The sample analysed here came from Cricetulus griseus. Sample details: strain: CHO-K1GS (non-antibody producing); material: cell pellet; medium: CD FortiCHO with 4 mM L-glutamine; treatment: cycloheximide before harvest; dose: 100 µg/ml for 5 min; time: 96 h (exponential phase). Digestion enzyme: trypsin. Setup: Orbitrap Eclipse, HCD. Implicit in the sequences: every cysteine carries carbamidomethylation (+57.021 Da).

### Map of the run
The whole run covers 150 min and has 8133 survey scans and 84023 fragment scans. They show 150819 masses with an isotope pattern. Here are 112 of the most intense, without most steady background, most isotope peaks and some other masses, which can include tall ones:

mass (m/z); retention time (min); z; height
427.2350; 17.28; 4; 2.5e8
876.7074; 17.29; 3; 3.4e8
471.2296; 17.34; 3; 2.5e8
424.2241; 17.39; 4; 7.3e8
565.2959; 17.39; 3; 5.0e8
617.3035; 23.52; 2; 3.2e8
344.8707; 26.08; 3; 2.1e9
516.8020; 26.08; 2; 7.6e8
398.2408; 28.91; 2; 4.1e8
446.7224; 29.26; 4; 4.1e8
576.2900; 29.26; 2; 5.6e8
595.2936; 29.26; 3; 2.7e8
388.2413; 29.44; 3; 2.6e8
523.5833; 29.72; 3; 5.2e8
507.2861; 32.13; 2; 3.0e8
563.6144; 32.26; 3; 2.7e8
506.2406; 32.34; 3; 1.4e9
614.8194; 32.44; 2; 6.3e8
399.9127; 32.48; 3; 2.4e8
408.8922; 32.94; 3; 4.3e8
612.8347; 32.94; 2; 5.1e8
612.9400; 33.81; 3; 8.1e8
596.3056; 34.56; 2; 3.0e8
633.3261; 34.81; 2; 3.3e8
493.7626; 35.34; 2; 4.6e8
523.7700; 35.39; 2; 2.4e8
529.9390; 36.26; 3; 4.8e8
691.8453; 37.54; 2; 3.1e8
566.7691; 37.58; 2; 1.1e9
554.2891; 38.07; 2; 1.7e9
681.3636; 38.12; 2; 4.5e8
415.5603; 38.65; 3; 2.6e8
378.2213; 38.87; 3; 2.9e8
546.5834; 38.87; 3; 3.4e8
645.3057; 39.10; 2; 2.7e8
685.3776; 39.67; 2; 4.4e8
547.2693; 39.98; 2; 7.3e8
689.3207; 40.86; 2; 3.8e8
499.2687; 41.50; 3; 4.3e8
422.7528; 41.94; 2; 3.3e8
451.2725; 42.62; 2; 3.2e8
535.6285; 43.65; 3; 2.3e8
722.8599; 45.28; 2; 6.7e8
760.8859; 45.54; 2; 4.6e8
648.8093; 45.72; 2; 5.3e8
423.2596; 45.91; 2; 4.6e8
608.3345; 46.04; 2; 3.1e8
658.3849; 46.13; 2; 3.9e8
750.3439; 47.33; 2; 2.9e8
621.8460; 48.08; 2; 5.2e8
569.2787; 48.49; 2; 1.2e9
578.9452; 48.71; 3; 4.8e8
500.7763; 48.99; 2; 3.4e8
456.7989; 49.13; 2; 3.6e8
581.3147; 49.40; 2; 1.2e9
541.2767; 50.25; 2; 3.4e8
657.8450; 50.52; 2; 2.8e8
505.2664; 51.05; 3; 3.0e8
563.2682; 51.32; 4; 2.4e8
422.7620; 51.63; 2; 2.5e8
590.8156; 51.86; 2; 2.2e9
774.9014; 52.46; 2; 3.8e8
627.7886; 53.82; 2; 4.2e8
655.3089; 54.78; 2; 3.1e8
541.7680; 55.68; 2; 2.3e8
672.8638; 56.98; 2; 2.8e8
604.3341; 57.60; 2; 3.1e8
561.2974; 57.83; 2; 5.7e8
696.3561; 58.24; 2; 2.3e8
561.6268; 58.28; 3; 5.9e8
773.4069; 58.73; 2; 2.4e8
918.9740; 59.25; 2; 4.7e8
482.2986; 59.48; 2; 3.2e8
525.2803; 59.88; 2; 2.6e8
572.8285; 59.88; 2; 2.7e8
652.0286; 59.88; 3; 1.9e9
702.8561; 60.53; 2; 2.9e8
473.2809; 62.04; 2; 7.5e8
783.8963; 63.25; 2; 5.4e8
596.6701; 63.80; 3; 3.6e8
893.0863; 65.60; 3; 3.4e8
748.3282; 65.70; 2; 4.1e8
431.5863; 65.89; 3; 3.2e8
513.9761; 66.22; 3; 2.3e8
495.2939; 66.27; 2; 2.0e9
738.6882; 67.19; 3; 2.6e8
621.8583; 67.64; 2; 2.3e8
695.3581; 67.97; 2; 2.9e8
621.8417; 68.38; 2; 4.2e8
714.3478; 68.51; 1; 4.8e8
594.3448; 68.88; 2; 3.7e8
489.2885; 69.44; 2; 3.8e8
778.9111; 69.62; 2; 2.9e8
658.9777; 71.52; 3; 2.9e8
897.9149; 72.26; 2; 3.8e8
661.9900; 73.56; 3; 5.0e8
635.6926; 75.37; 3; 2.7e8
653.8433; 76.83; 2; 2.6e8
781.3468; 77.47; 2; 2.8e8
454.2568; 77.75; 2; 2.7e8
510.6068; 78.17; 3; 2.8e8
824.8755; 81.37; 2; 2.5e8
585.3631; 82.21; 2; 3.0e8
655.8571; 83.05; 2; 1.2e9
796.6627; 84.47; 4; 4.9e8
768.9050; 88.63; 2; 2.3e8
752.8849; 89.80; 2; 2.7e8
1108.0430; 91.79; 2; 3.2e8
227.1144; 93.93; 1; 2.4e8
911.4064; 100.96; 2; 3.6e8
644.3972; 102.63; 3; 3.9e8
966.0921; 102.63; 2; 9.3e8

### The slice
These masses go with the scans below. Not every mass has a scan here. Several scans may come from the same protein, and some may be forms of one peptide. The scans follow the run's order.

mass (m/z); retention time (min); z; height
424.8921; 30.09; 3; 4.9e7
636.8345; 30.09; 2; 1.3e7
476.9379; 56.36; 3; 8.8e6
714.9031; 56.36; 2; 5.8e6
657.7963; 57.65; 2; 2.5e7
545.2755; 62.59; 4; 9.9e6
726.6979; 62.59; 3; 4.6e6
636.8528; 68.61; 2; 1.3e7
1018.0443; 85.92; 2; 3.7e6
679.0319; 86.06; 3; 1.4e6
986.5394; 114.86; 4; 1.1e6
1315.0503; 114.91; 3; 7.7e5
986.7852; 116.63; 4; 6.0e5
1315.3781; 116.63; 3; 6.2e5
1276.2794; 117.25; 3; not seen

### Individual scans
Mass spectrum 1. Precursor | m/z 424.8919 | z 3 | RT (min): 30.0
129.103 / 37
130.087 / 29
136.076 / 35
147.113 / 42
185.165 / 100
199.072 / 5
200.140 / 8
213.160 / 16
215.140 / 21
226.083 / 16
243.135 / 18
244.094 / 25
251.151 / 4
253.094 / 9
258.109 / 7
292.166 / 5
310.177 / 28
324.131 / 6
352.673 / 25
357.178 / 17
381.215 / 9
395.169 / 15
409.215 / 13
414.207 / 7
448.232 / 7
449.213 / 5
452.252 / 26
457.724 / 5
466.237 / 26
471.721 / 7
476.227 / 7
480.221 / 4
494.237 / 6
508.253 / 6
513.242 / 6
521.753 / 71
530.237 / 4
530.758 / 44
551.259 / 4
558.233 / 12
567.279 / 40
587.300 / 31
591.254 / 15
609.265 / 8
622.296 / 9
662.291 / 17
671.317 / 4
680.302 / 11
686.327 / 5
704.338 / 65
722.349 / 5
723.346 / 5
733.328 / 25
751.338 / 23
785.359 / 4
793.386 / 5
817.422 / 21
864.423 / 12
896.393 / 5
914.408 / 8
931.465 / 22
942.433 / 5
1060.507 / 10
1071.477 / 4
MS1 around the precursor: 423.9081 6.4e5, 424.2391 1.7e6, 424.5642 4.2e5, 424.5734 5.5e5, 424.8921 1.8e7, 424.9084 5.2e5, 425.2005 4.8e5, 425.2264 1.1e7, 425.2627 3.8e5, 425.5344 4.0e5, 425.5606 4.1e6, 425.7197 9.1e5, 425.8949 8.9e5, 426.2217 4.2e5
Interpretation: VIENLHDAAYK - 99%
Labelled peaks: 129.103 is y1-H2O | 130.087 is y1-NH3 | 136.076 is imm(Y) | 147.113 is y1 | 185.165 is a2 | 213.160 is b2 | 215.140 is internal IE-CO | 226.083 is internal EN-H2O | 243.135 is internal IE | 244.094 is internal EN | 251.151 is internal LH | 253.094 is internal HD | 258.109 is internal DAA | 292.166 is y2-H2O | 310.177 is y2 | 324.131 is internal HDA | 352.673 is y6++ | 357.178 is internal IEN | 381.215 is y3 | 395.169 is internal HDAA | 409.215 is y7++ | 452.252 is y4 | 457.724 is y8-NH3++ | 466.237 is y8++ | 480.221 is internal NLHD | 494.237 is internal ENLH | 521.753 is y9-H2O++ | 530.758 is y9++ | 567.279 is y5 | 587.300 is y10++ | 686.327 is y6-H2O | 704.338 is y6 | 817.422 is y7 | 931.465 is y8 | 1060.507 is y9

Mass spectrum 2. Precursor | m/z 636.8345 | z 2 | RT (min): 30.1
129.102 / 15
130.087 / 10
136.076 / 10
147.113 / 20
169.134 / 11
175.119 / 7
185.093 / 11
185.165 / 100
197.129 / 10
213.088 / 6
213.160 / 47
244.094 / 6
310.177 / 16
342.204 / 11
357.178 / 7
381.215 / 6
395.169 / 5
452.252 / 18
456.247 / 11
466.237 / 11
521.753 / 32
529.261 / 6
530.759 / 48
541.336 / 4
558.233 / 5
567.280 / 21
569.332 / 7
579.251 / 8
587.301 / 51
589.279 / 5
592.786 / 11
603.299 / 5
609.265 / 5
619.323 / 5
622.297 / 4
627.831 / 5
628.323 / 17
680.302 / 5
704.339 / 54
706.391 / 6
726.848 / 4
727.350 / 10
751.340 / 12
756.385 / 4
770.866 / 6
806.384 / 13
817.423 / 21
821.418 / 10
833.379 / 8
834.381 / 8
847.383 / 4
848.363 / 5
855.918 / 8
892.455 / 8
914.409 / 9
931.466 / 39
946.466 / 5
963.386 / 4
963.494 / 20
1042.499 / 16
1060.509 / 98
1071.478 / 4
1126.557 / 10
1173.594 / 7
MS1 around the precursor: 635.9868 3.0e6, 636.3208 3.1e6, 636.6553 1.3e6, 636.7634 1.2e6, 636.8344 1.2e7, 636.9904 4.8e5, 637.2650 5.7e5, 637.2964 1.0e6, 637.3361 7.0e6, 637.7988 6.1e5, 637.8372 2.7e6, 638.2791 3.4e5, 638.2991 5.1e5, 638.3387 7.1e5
Same neutral mass as scan 1, in a different charge state and at about the same time. Recurring here: that scan's y5, y6, y7, y8, y8++, y9, y9++ and y10++.
Interpretation: VIENLHDAAYK - 99%
Labelled peaks: 129.102 is y1-H2O | 130.087 is y1-NH3 | 136.076 is imm(Y) | 147.113 is y1 | 185.165 is a2 | 213.160 is b2 | 244.094 is internal EN | 310.177 is y2 | 342.204 is b3 | 357.178 is internal IEN | 381.215 is y3 | 395.169 is internal HDAA | 452.252 is y4 | 456.247 is b4 | 466.237 is y8++ | 521.753 is y9-H2O++ | 530.759 is y9++ | 541.336 is a5 | 567.280 is y5 | 569.332 is b5 | 587.301 is y10++ | 627.831 is prec-H2O++ | 628.323 is prec-NH3++ | 704.339 is y6 | 706.391 is b6 | 817.423 is y7 | 821.418 is b7 | 892.455 is b8 | 931.466 is y8 | 946.466 is b9-NH3 | 963.494 is b9 | 1042.499 is y9-H2O | 1060.509 is y9 | 1126.557 is b10 | 1173.594 is y10

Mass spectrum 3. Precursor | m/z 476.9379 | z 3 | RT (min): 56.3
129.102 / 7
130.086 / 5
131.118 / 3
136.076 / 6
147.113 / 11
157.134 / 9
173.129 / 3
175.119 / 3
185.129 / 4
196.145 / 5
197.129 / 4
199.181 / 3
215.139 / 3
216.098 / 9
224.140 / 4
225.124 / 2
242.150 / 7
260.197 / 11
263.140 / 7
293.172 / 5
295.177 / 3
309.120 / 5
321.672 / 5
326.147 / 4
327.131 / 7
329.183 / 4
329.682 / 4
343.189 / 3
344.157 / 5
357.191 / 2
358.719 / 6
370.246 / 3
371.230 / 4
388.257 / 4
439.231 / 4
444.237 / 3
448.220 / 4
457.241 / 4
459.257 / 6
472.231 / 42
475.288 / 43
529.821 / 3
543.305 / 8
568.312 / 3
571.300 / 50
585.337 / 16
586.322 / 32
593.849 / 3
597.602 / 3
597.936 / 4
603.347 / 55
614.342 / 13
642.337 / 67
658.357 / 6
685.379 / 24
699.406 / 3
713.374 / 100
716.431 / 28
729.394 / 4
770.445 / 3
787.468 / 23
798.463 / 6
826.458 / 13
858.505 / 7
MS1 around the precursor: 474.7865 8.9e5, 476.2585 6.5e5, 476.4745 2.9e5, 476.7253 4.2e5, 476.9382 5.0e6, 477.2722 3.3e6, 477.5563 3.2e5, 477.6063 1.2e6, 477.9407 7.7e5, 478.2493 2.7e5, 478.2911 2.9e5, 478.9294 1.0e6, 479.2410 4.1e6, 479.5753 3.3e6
Interpretation: RWEVAALQSQLK - 99%
Labelled peaks: 129.102 is y1-H2O | 130.086 is y1-NH3 | 147.113 is y1 | 157.134 is internal AL-CO | 185.129 is internal AL | 216.098 is internal QS | 242.150 is internal LQ | 260.197 is y2 | 293.172 is y5-H2O++ | 321.672 is b5++ | 326.147 is internal QSQ-H2O | 329.183 is internal LQS | 343.189 is b2 | 344.157 is internal QSQ | 357.191 is b6++ | 358.719 is y6++ | 370.246 is y3-H2O | 371.230 is y3-NH3 | 388.257 is y3 | 444.237 is a3 | 457.241 is internal LQSQ | 472.231 is b3 | 475.288 is y4 | 543.305 is a4 | 571.300 is b4 | 585.337 is y5-H2O | 586.322 is y5-NH3 | 603.347 is y5 | 614.342 is a5 | 642.337 is b5 | 685.379 is a6 | 699.406 is y6-NH3 | 713.374 is b6 | 716.431 is y6 | 770.445 is y7-NH3 | 787.468 is y7 | 798.463 is a7 | 826.458 is b7 | 858.505 is y8

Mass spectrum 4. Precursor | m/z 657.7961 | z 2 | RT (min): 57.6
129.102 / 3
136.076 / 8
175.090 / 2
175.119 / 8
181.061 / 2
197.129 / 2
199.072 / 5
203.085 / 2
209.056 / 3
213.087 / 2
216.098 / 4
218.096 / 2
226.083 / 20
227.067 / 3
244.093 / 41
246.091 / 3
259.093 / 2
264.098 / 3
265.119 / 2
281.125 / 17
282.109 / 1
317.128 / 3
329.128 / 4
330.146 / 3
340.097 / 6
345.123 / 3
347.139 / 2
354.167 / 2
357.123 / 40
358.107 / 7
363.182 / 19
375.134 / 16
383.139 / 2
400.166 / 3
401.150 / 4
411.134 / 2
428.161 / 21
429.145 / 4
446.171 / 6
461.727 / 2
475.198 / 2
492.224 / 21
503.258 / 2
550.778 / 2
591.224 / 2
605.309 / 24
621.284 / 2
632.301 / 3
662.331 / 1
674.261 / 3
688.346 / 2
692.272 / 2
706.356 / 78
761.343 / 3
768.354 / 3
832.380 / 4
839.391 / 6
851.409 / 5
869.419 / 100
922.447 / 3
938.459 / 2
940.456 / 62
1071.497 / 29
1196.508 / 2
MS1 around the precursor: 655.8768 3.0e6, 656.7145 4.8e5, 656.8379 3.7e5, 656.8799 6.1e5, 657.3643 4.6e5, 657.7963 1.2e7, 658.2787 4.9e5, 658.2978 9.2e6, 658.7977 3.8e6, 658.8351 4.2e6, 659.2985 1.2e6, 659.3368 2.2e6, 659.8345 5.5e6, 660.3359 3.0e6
Interpretation: ENMAYTIEGMR - 99%
Labelled peaks: 136.076 is imm(Y) | 175.090 is internal MA-CO | 175.119 is y1 | 203.085 is internal MA | 216.098 is a2 | 218.096 is internal NM-CO | 226.083 is b2-H2O | 227.067 is b2-NH3 | 244.093 is b2 | 246.091 is internal NM | 265.119 is internal YT | 317.128 is internal NMA | 347.139 is a3 | 357.123 is b3-H2O | 358.107 is b3-NH3 | 363.182 is y3 | 375.134 is b3 | 428.161 is b4-H2O | 429.145 is b4-NH3 | 446.171 is b4 | 461.727 is y8-H2O++ | 475.198 is y4-NH3 | 492.224 is y4 | 591.224 is b5-H2O | 605.309 is y5 | 688.346 is y6-H2O | 692.272 is b6-H2O | 706.356 is y6 | 851.409 is y7-H2O | 869.419 is y7 | 922.447 is y8-H2O | 940.456 is y8 | 1071.497 is y9

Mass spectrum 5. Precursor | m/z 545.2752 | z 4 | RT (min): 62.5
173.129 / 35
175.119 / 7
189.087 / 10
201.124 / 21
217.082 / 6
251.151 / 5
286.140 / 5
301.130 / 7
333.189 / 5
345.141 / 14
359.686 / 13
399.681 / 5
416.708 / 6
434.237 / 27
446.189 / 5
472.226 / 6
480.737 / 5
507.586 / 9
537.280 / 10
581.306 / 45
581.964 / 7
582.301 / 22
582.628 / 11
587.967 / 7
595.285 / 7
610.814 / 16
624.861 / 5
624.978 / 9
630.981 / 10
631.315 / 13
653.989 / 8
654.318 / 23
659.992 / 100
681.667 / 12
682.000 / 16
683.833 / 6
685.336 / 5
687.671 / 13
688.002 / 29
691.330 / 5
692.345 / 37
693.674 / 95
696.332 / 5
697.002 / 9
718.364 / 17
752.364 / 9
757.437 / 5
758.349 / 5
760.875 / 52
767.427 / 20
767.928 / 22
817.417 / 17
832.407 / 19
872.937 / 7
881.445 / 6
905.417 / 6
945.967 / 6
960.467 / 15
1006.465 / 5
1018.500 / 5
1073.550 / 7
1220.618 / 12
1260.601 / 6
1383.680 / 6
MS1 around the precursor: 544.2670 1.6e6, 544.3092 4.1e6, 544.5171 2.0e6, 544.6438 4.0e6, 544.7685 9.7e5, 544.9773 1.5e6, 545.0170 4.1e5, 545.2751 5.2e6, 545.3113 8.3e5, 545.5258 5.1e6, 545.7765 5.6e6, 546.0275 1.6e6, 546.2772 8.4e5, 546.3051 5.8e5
Interpretation: VTSEQLHYFIQNHFTSAR - 99%
Labelled peaks: 173.129 is a2 | 175.119 is y1 | 189.087 is internal TS | 201.124 is b2 | 217.082 is internal SE | 251.151 is internal LH | 301.130 is internal HY | 333.189 is y3 | 345.141 is internal SEQ | 359.686 is y6++ | 416.708 is y7++ | 434.237 is y4 | 446.189 is internal TSEQ | 472.226 is y8-NH3++ | 480.737 is y8++ | 507.586 is y12+++ | 537.280 is y9++ | 581.306 is y5 | 587.967 is y14+++ | 610.814 is y10++ | 630.981 is y15+++ | 631.315 is y15+++ isotope | 659.992 is y16+++ | 683.833 is y11-NH3++ | 692.345 is y11++ | 693.674 is y17+++ | 718.364 is y6 | 752.364 is y12-NH3++ | 760.875 is y12++ | 817.417 is y13++ | 832.407 is y7 | 881.445 is y14++ | 945.967 is y15++ | 960.467 is y8 | 1073.550 is y9 | 1220.618 is y10 | 1383.680 is y11

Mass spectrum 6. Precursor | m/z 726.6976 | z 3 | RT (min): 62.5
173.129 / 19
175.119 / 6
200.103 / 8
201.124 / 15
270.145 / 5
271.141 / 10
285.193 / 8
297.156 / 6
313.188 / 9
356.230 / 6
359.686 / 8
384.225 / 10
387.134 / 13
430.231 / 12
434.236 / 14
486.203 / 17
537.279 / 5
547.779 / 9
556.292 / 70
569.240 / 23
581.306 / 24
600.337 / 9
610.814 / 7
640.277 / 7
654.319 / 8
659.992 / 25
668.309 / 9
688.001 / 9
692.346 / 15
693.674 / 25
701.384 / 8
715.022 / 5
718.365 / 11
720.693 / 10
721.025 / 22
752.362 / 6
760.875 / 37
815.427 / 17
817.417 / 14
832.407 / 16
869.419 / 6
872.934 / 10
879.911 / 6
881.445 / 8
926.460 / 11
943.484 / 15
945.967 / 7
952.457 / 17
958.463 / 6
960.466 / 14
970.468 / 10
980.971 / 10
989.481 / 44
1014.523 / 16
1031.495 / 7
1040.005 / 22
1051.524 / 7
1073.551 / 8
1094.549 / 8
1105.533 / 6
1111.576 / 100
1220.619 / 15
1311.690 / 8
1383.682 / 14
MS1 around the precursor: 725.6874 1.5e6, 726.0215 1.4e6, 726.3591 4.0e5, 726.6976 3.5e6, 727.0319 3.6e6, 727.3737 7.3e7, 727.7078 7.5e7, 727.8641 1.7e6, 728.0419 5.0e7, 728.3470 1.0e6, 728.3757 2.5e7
The same neutral mass as scan 5, at another charge and at about the same time. Recurring here: scan 5's y11, y11++, y12++, y13++, y14++, y15++, y16+++ and y17+++.
Interpretation: VTSEQLHYFIQNHFTSAR - 99%
Labelled peaks: 173.129 is a2 | 175.119 is y1 | 201.124 is b2 | 270.145 is b3-H2O | 359.686 is y6++ | 434.236 is y4 | 537.279 is y9++ | 581.306 is y5 | 610.814 is y10++ | 659.992 is y16+++ | 692.346 is y11++ | 693.674 is y17+++ | 718.365 is y6 | 720.693 is prec-H2O+++ | 721.025 is prec-NH3+++ | 752.362 is y12-NH3++ | 760.875 is y12++ | 817.417 is y13++ | 832.407 is y7 | 872.934 is b14++ | 881.445 is y14++ | 945.967 is y15++ | 958.463 is b8 | 960.466 is y8 | 980.971 is y16-NH3++ | 989.481 is y16++ | 1031.495 is y17-NH3++ | 1040.005 is y17++ | 1073.551 is y9 | 1105.533 is b9 | 1220.619 is y10 | 1383.682 is y11

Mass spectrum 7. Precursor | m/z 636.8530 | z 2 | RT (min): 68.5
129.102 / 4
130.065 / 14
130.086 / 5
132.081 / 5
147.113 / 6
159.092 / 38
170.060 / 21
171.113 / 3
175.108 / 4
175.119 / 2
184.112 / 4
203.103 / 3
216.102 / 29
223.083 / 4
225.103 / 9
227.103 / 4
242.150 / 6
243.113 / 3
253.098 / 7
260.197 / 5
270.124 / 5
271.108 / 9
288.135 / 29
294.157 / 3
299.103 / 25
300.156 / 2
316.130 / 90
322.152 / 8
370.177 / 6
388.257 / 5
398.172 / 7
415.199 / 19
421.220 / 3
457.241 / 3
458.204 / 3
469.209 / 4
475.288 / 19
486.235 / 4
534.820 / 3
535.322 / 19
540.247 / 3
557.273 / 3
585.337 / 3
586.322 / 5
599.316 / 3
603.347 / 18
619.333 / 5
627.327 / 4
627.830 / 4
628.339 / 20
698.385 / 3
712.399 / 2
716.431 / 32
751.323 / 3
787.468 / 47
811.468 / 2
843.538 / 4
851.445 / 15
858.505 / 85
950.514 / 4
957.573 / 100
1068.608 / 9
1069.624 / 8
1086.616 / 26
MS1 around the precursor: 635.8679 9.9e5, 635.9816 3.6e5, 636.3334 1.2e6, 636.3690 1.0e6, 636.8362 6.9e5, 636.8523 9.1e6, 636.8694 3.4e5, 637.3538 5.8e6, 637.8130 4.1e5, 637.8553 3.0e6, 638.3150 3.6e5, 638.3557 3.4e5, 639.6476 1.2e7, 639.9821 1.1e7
Against scan 3, this peptide measures about 156.10 Da lighter. Recurring here: scan 3's y1, y2, y3, y4, y5, y6, y7 and y8. Shifted by that mass: scan 3's b3 to 316.130 (b2 here), b4 to 415.199 (b3 here), b5 to 486.235 (b4 here), b6 to 557.273 (b5 here).
Interpretation: WEVAALQSQLK - 99%
Labelled peaks: 129.102 is y1-H2O | 130.086 is y1-NH3 | 147.113 is y1 | 159.092 is imm(W) | 171.113 is internal VA | 242.150 is internal LQ | 260.197 is y2 | 288.135 is a2 | 300.156 is internal EVA | 316.130 is b2 | 388.257 is y3 | 415.199 is b3 | 457.241 is internal LQSQ | 475.288 is y4 | 486.235 is b4 | 557.273 is b5 | 585.337 is y5-H2O | 586.322 is y5-NH3 | 603.347 is y5 | 628.339 is prec-NH3++ | 716.431 is y6 | 787.468 is y7 | 858.505 is y8 | 957.573 is y9 | 1068.608 is y10-H2O | 1086.616 is y10

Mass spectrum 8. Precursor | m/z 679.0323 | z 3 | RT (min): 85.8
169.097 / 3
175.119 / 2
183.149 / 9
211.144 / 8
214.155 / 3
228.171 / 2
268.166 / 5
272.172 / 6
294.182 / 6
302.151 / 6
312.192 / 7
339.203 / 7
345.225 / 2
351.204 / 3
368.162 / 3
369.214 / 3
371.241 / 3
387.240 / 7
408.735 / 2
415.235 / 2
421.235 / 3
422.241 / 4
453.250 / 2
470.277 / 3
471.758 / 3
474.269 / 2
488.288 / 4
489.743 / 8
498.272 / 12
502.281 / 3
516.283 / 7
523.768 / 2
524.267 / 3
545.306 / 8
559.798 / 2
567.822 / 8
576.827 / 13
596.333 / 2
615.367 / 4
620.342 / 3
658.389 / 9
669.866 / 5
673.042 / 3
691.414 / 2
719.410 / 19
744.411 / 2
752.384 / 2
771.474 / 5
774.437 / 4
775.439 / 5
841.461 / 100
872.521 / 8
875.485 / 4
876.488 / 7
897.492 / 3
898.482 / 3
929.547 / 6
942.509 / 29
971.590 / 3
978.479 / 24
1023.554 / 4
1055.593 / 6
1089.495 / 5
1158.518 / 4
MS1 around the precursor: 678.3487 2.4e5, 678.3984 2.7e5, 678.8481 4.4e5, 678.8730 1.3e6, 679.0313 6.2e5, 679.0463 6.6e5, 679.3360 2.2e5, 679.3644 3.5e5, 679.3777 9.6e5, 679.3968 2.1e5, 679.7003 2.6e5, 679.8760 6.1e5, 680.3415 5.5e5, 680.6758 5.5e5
Interpretation: TPVPPAGVPLQPEDLEFTK - 90%
Labelled peaks: 474.269 is b5-H2O | 489.743 is y8++ | 524.267 is y4 | 545.306 is b6-H2O | 620.342 is b7 | 691.414 is a8 | 719.410 is b8 | 752.384 is y6 | 929.547 is b10 | 978.479 is y8

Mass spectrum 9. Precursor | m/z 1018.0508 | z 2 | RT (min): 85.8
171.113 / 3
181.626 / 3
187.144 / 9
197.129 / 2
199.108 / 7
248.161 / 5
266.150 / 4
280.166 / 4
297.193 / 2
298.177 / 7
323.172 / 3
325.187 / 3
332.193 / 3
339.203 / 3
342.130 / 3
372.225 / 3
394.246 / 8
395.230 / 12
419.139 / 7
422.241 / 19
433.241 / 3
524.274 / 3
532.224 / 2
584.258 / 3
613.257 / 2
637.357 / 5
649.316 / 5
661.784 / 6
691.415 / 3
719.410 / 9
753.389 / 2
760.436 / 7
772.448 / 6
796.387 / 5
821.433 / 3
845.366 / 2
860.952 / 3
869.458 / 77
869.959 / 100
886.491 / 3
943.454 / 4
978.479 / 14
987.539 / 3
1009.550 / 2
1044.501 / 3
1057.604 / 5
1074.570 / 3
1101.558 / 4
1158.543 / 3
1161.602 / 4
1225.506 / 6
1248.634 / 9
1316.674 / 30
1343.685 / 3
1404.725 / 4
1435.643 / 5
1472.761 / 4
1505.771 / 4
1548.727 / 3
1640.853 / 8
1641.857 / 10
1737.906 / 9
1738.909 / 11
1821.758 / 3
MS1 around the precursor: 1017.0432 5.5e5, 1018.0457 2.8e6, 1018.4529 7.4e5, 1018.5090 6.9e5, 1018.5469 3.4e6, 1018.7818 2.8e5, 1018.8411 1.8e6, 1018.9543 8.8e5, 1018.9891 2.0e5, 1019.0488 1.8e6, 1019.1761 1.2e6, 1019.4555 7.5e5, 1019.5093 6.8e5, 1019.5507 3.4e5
The same neutral mass as scan 8, in a different charge state and at about the same time. Recurring here: that scan's b8, y4 and y8.
Interpretation: TPVPPAGVPLQPEDLEFTK - 90%
Labelled peaks: 171.113 is a2 | 199.108 is b2 | 248.161 is y2 | 266.150 is internal PPA | 280.166 is b3-H2O | 298.177 is b3 | 323.172 is internal PPAG | 325.187 is internal PAGV | 339.203 is internal PLQ | 342.130 is internal PED | 395.230 is b4 | 422.241 is internal PPAGV | 524.274 is y4 | 584.258 is internal PEDLE | 637.357 is y5 | 691.415 is a8 | 719.410 is b8 | 860.952 is y16-NH3++ | 869.458 is y16++ | 869.959 is y16++ isotope | 978.479 is y8 | 1057.604 is b11 | 1316.674 is y11 | 1472.761 is y13 | 1640.853 is b16 | 1641.857 is b16 isotope | 1737.906 is y16 | 1738.909 is y16 isotope

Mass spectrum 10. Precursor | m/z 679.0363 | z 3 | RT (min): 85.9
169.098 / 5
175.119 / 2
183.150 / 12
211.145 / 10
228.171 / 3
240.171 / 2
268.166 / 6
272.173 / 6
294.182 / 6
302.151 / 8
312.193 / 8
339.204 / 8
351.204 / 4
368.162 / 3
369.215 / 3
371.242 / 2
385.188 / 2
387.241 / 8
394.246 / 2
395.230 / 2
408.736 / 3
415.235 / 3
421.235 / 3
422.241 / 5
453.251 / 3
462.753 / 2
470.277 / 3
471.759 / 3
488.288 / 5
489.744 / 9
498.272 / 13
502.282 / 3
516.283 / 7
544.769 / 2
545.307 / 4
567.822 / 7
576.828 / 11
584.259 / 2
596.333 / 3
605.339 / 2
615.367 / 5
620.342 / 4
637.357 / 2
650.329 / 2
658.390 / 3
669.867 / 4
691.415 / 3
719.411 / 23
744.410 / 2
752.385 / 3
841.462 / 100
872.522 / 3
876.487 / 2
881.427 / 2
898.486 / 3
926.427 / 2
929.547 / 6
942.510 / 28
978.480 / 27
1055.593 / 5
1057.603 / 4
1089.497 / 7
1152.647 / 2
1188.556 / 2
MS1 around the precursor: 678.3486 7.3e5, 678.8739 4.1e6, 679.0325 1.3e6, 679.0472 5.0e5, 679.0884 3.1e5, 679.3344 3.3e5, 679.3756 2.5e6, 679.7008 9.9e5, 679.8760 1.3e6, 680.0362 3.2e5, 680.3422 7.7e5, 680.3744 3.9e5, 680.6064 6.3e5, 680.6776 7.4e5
The same neutral mass as scan 9, in a different charge state and at about the same time. Shared peaks include scan 9's b4, b8, b11, y5 and y8.
Interpretation: TPVPPAGVPLQPEDLEFTK - 90%
Labelled peaks: 294.182 is internal PVP | 339.204 is internal PLQ | 395.230 is b4 | 422.241 is internal PPAGV | 489.744 is y8++ | 544.769 is y9-H2O++ | 545.307 is b6-H2O | 584.259 is internal PEDLE | 620.342 is b7 | 637.357 is y5 | 650.329 is y11-NH3++ | 691.415 is a8 | 719.411 is b8 | 752.385 is y6 | 881.427 is y7 | 929.547 is b10 | 978.480 is y8 | 1057.603 is b11

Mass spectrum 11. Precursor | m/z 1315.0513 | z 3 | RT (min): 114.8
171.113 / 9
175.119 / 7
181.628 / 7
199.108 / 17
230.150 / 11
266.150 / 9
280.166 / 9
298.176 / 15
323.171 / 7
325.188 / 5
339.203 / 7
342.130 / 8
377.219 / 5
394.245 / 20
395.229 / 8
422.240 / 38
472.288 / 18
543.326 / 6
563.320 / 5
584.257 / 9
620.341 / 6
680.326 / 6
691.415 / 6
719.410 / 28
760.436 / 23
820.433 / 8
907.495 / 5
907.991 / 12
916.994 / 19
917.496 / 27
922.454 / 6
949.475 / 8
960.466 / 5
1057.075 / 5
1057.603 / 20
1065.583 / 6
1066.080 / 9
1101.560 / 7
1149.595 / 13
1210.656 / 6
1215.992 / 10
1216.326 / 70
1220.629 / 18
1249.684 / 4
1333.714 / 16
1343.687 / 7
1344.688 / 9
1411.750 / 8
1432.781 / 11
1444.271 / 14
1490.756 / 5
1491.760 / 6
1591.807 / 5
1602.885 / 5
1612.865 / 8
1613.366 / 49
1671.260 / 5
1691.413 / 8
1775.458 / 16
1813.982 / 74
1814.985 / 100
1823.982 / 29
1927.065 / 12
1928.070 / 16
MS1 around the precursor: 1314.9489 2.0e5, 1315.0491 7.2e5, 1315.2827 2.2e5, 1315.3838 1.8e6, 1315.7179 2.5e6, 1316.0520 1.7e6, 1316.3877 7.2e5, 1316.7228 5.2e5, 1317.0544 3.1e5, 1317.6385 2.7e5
Relative to scan 10, the neutral mass is about 1908.05 Da heavier. Recurring here: that scan's b4, b7, b8 and b11.
Interpretation: TPVPPAGVPLQPEDLEFTKLPNGLVIASLENYAPLSR - 99%
Labelled peaks: 171.113 is a2 | 175.119 is y1 | 199.108 is b2 | 230.150 is internal TK | 266.150 is internal PPA | 280.166 is b3-H2O | 298.176 is b3 | 323.171 is internal PPAG | 325.188 is internal LPN | 339.203 is internal PLQ | 342.130 is internal PED | 377.219 is b4-H2O | 395.229 is b4 | 422.240 is internal PPAGV | 472.288 is y4 | 543.326 is y5 | 563.320 is b6 | 584.257 is internal PEDLE | 620.341 is b7 | 680.326 is internal PLQPED | 691.415 is a8 | 719.410 is b8 | 820.433 is y7 | 907.495 is y17++ | 949.475 is y8 | 1057.075 is b20-NH3++ | 1057.603 is b11 | 1065.583 is b20++ | 1066.080 is b20++ isotope | 1149.595 is y10 | 1215.992 is y34+++ | 1220.629 is y11 | 1333.714 is y12 | 1432.781 is y13 | 1602.885 is y15 | 1612.865 is y29++ | 1813.982 is y17 | 1814.985 is y17 isotope | 1927.065 is y18 | 1928.070 is y18 isotope

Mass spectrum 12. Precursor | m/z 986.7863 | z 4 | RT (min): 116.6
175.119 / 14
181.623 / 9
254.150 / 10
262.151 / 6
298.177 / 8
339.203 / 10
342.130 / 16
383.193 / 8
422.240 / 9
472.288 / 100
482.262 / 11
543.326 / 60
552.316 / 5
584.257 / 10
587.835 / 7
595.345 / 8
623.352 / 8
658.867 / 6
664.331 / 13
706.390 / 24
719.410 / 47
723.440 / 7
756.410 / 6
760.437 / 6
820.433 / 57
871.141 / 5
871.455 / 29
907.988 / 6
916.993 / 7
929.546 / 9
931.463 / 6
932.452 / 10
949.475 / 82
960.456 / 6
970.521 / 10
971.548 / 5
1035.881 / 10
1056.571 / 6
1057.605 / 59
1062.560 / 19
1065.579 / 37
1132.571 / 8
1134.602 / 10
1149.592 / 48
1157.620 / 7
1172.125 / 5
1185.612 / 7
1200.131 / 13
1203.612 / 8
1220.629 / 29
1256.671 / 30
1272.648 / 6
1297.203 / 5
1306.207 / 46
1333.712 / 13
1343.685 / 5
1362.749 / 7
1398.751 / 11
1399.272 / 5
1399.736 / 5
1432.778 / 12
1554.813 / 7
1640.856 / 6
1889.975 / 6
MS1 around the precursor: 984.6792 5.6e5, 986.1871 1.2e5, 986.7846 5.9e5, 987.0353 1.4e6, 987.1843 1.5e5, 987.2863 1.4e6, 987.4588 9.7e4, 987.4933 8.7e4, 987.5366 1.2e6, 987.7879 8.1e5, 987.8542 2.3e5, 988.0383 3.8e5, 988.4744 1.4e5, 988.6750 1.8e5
Relative to scan 11, this peptide measures about 0.98 Da heavier. The peaks in common include that scan's y4, y5, y7, y8, y10, y11, y12 and y13. Shifted by that mass, divided by the ion's charge: that scan's y17++ to 907.988.
Interpretation: TPVPPAGVPLQPEDLEFTKLPN(deam)GLVIASLENYAPLSR - 90%
Labelled peaks: 175.119 is y1 | 254.150 is internal GVP | 262.151 is y2 | 298.177 is b3 | 339.203 is internal PLQ | 342.130 is internal PED | 383.193 is internal LPN(deam)G | 422.240 is internal PPAGV | 472.288 is y4 | 482.262 is internal PN(deam)GLV | 543.326 is y5 | 584.257 is internal PEDLE | 595.345 is internal PN(deam)GLVI | 706.390 is y6 | 719.410 is b8 | 820.433 is y7 | 907.988 is y17++ | 929.546 is b10 | 931.463 is y8-H2O | 932.452 is y8-NH3 | 949.475 is y8 | 1056.571 is b20-H2O++ | 1057.605 is b11 | 1062.560 is y9 | 1065.579 is b20++ | 1132.571 is y10-NH3 | 1149.592 is y10 | 1200.131 is b23++ | 1203.612 is y11-NH3 | 1220.629 is y11 | 1256.671 is b24++ | 1297.203 is b25-H2O++ | 1306.207 is b25++ | 1333.712 is y12 | 1362.749 is b26++ | 1432.778 is y13 | 1640.856 is b16

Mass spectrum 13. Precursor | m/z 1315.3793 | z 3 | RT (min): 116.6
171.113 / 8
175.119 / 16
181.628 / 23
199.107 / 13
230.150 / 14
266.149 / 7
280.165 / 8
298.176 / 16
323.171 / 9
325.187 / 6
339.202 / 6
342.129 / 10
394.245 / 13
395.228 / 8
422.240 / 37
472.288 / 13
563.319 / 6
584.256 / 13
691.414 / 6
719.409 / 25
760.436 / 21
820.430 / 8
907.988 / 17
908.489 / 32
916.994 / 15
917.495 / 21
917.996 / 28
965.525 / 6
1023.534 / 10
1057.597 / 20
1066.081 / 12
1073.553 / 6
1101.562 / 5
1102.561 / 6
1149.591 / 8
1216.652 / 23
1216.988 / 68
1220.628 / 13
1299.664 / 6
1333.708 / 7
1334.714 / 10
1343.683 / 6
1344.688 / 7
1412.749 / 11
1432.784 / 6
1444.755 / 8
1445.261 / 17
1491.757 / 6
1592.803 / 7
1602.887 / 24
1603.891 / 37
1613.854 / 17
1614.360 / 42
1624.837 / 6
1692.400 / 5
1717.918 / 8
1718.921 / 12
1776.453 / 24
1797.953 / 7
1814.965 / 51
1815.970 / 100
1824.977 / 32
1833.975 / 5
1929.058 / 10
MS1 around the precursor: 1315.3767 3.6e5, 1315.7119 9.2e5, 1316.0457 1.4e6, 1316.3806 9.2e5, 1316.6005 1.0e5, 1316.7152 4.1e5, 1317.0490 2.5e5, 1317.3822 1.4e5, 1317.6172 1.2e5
Same neutral mass as scan 12, at another charge and at about the same time. The peaks in common include scan 12's y1, y4, y7, y10, y11, y12, y13 and y17++.
Interpretation: TPVPPAGVPLQPEDLEFTKLPN(deam)GLVIASLENYAPLSR - 90%
Labelled peaks: 171.113 is a2 | 175.119 is y1 | 199.107 is b2 | 266.149 is internal PPA | 280.165 is b3-H2O | 298.176 is b3 | 323.171 is internal PPAG | 325.187 is internal PAGV | 339.202 is internal PLQ | 342.129 is internal PED | 395.228 is b4 | 422.240 is internal PPAGV | 472.288 is y4 | 563.319 is b6 | 584.256 is internal PEDLE | 691.414 is a8 | 719.409 is b8 | 820.430 is y7 | 907.988 is y17++ | 908.489 is y17++ isotope | 1057.597 is b11 | 1149.591 is y10 | 1220.628 is y11 | 1333.708 is y12 | 1334.714 is y12 isotope | 1432.784 is y13 | 1602.887 is y15 | 1603.891 is y15 isotope | 1692.400 is b32-H2O++ | 1717.918 is y16 | 1718.921 is y16 isotope | 1776.453 is b34-H2O++ | 1797.953 is y17-NH3 | 1814.965 is y17 | 1815.970 is y17 isotope

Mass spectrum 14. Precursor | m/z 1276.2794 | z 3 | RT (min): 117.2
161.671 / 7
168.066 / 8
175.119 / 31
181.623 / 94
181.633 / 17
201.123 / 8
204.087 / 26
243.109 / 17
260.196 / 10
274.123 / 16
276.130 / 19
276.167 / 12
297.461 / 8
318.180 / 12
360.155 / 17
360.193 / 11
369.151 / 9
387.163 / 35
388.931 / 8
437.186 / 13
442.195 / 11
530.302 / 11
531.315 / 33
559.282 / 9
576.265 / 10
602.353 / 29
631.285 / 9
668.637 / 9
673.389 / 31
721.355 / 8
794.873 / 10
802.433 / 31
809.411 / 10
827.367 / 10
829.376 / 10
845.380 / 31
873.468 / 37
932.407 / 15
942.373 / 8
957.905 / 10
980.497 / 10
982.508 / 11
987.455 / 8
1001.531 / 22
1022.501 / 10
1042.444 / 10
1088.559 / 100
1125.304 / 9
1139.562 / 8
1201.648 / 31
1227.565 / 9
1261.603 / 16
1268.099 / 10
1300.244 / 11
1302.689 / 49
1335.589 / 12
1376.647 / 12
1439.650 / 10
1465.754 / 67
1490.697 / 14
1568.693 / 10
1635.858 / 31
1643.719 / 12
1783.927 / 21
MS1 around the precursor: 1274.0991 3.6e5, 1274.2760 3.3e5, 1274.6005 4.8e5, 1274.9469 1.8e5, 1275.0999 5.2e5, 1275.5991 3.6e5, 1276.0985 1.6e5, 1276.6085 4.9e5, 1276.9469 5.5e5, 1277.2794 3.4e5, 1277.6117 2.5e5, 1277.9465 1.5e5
Interpretation: GSNQPFDVSAFNASYSDSGLFGIYTISQAEAAGDVIK - 90%
Labelled peaks: 201.123 is internal IS | 243.109 is internal NQ | 260.196 is y2 | 318.180 is internal GLF | 360.155 is internal PFD | 369.151 is b4-H2O | 387.163 is b4 | 531.315 is y5 | 602.353 is y6 | 631.285 is b6 | 673.389 is y7 | 802.433 is y8 | 827.367 is b8-H2O | 845.380 is b8 | 873.468 is y9 | 932.407 is b9 | 1001.531 is y10 | 1088.559 is y11 | 1201.648 is y12 | 1302.689 is y13 | 1335.589 is b13 | 1465.754 is y14 | 1635.858 is y16

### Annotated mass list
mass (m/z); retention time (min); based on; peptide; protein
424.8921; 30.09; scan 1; VIENLHDAAYK; Cytochrome b-c1 complex subunit 2, mitochondrial (G3IGA2)
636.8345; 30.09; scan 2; VIENLHDAAYK; Cytochrome b-c1 complex subunit 2, mitochondrial (G3IGA2)
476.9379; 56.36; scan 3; RWEVAALQSQLK; Cytochrome b-c1 complex subunit 2, mitochondrial (G3IGA2)
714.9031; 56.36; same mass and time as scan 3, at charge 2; RWEVAALQSQLK; Cytochrome b-c1 complex subunit 2, mitochondrial (G3IGA2)
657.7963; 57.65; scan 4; ENMAYTIEGMR; Cytochrome b-c1 complex subunit 2, mitochondrial (G3IGA2)
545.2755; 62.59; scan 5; VTSEQLHYFIQNHFTSAR; Cytochrome b-c1 complex subunit 2, mitochondrial (G3IGA2)
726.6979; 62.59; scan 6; VTSEQLHYFIQNHFTSAR; Cytochrome b-c1 complex subunit 2, mitochondrial (G3IGA2)
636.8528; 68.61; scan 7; WEVAALQSQLK; Cytochrome b-c1 complex subunit 2, mitochondrial (G3IGA2)
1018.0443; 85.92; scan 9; TPVPPAGVPLQPEDLEFTK; Cytochrome b-c1 complex subunit 2, mitochondrial (G3IGA2)
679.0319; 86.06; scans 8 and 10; TPVPPAGVPLQPEDLEFTK; Cytochrome b-c1 complex subunit 2, mitochondrial (G3IGA2)
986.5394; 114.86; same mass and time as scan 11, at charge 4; TPVPPAGVPLQPEDLEFTKLPNGLVIASLENYAPLSR; Cytochrome b-c1 complex subunit 2, mitochondrial (G3IGA2)
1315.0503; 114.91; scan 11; TPVPPAGVPLQPEDLEFTKLPNGLVIASLENYAPLSR; Cytochrome b-c1 complex subunit 2, mitochondrial (G3IGA2)
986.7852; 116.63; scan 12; TPVPPAGVPLQPEDLEFTKLPN(deam)GLVIASLENYAPLSR; Cytochrome b-c1 complex subunit 2, mitochondrial (G3IGA2)
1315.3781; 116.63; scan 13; TPVPPAGVPLQPEDLEFTKLPN(deam)GLVIASLENYAPLSR; Cytochrome b-c1 complex subunit 2, mitochondrial (G3IGA2)
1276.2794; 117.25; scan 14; GSNQPFDVSAFNASYSDSGLFGIYTISQAEAAGDVIK; Cytochrome b-c1 complex subunit 2, mitochondrial (G3IGA2)

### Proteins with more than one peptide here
- Scans 1, 2, 3, 4, 5, 6, 7, 8, 9, 10, 11, 12, 13 and 14: 8 peptides of Cytochrome b-c1 complex subunit 2, mitochondrial (LOC100750822, G3IGA2). These scans cover residues 24-60, 117-127, 148-159, 173-183, 200-217 and 316-352 of its 453 residues.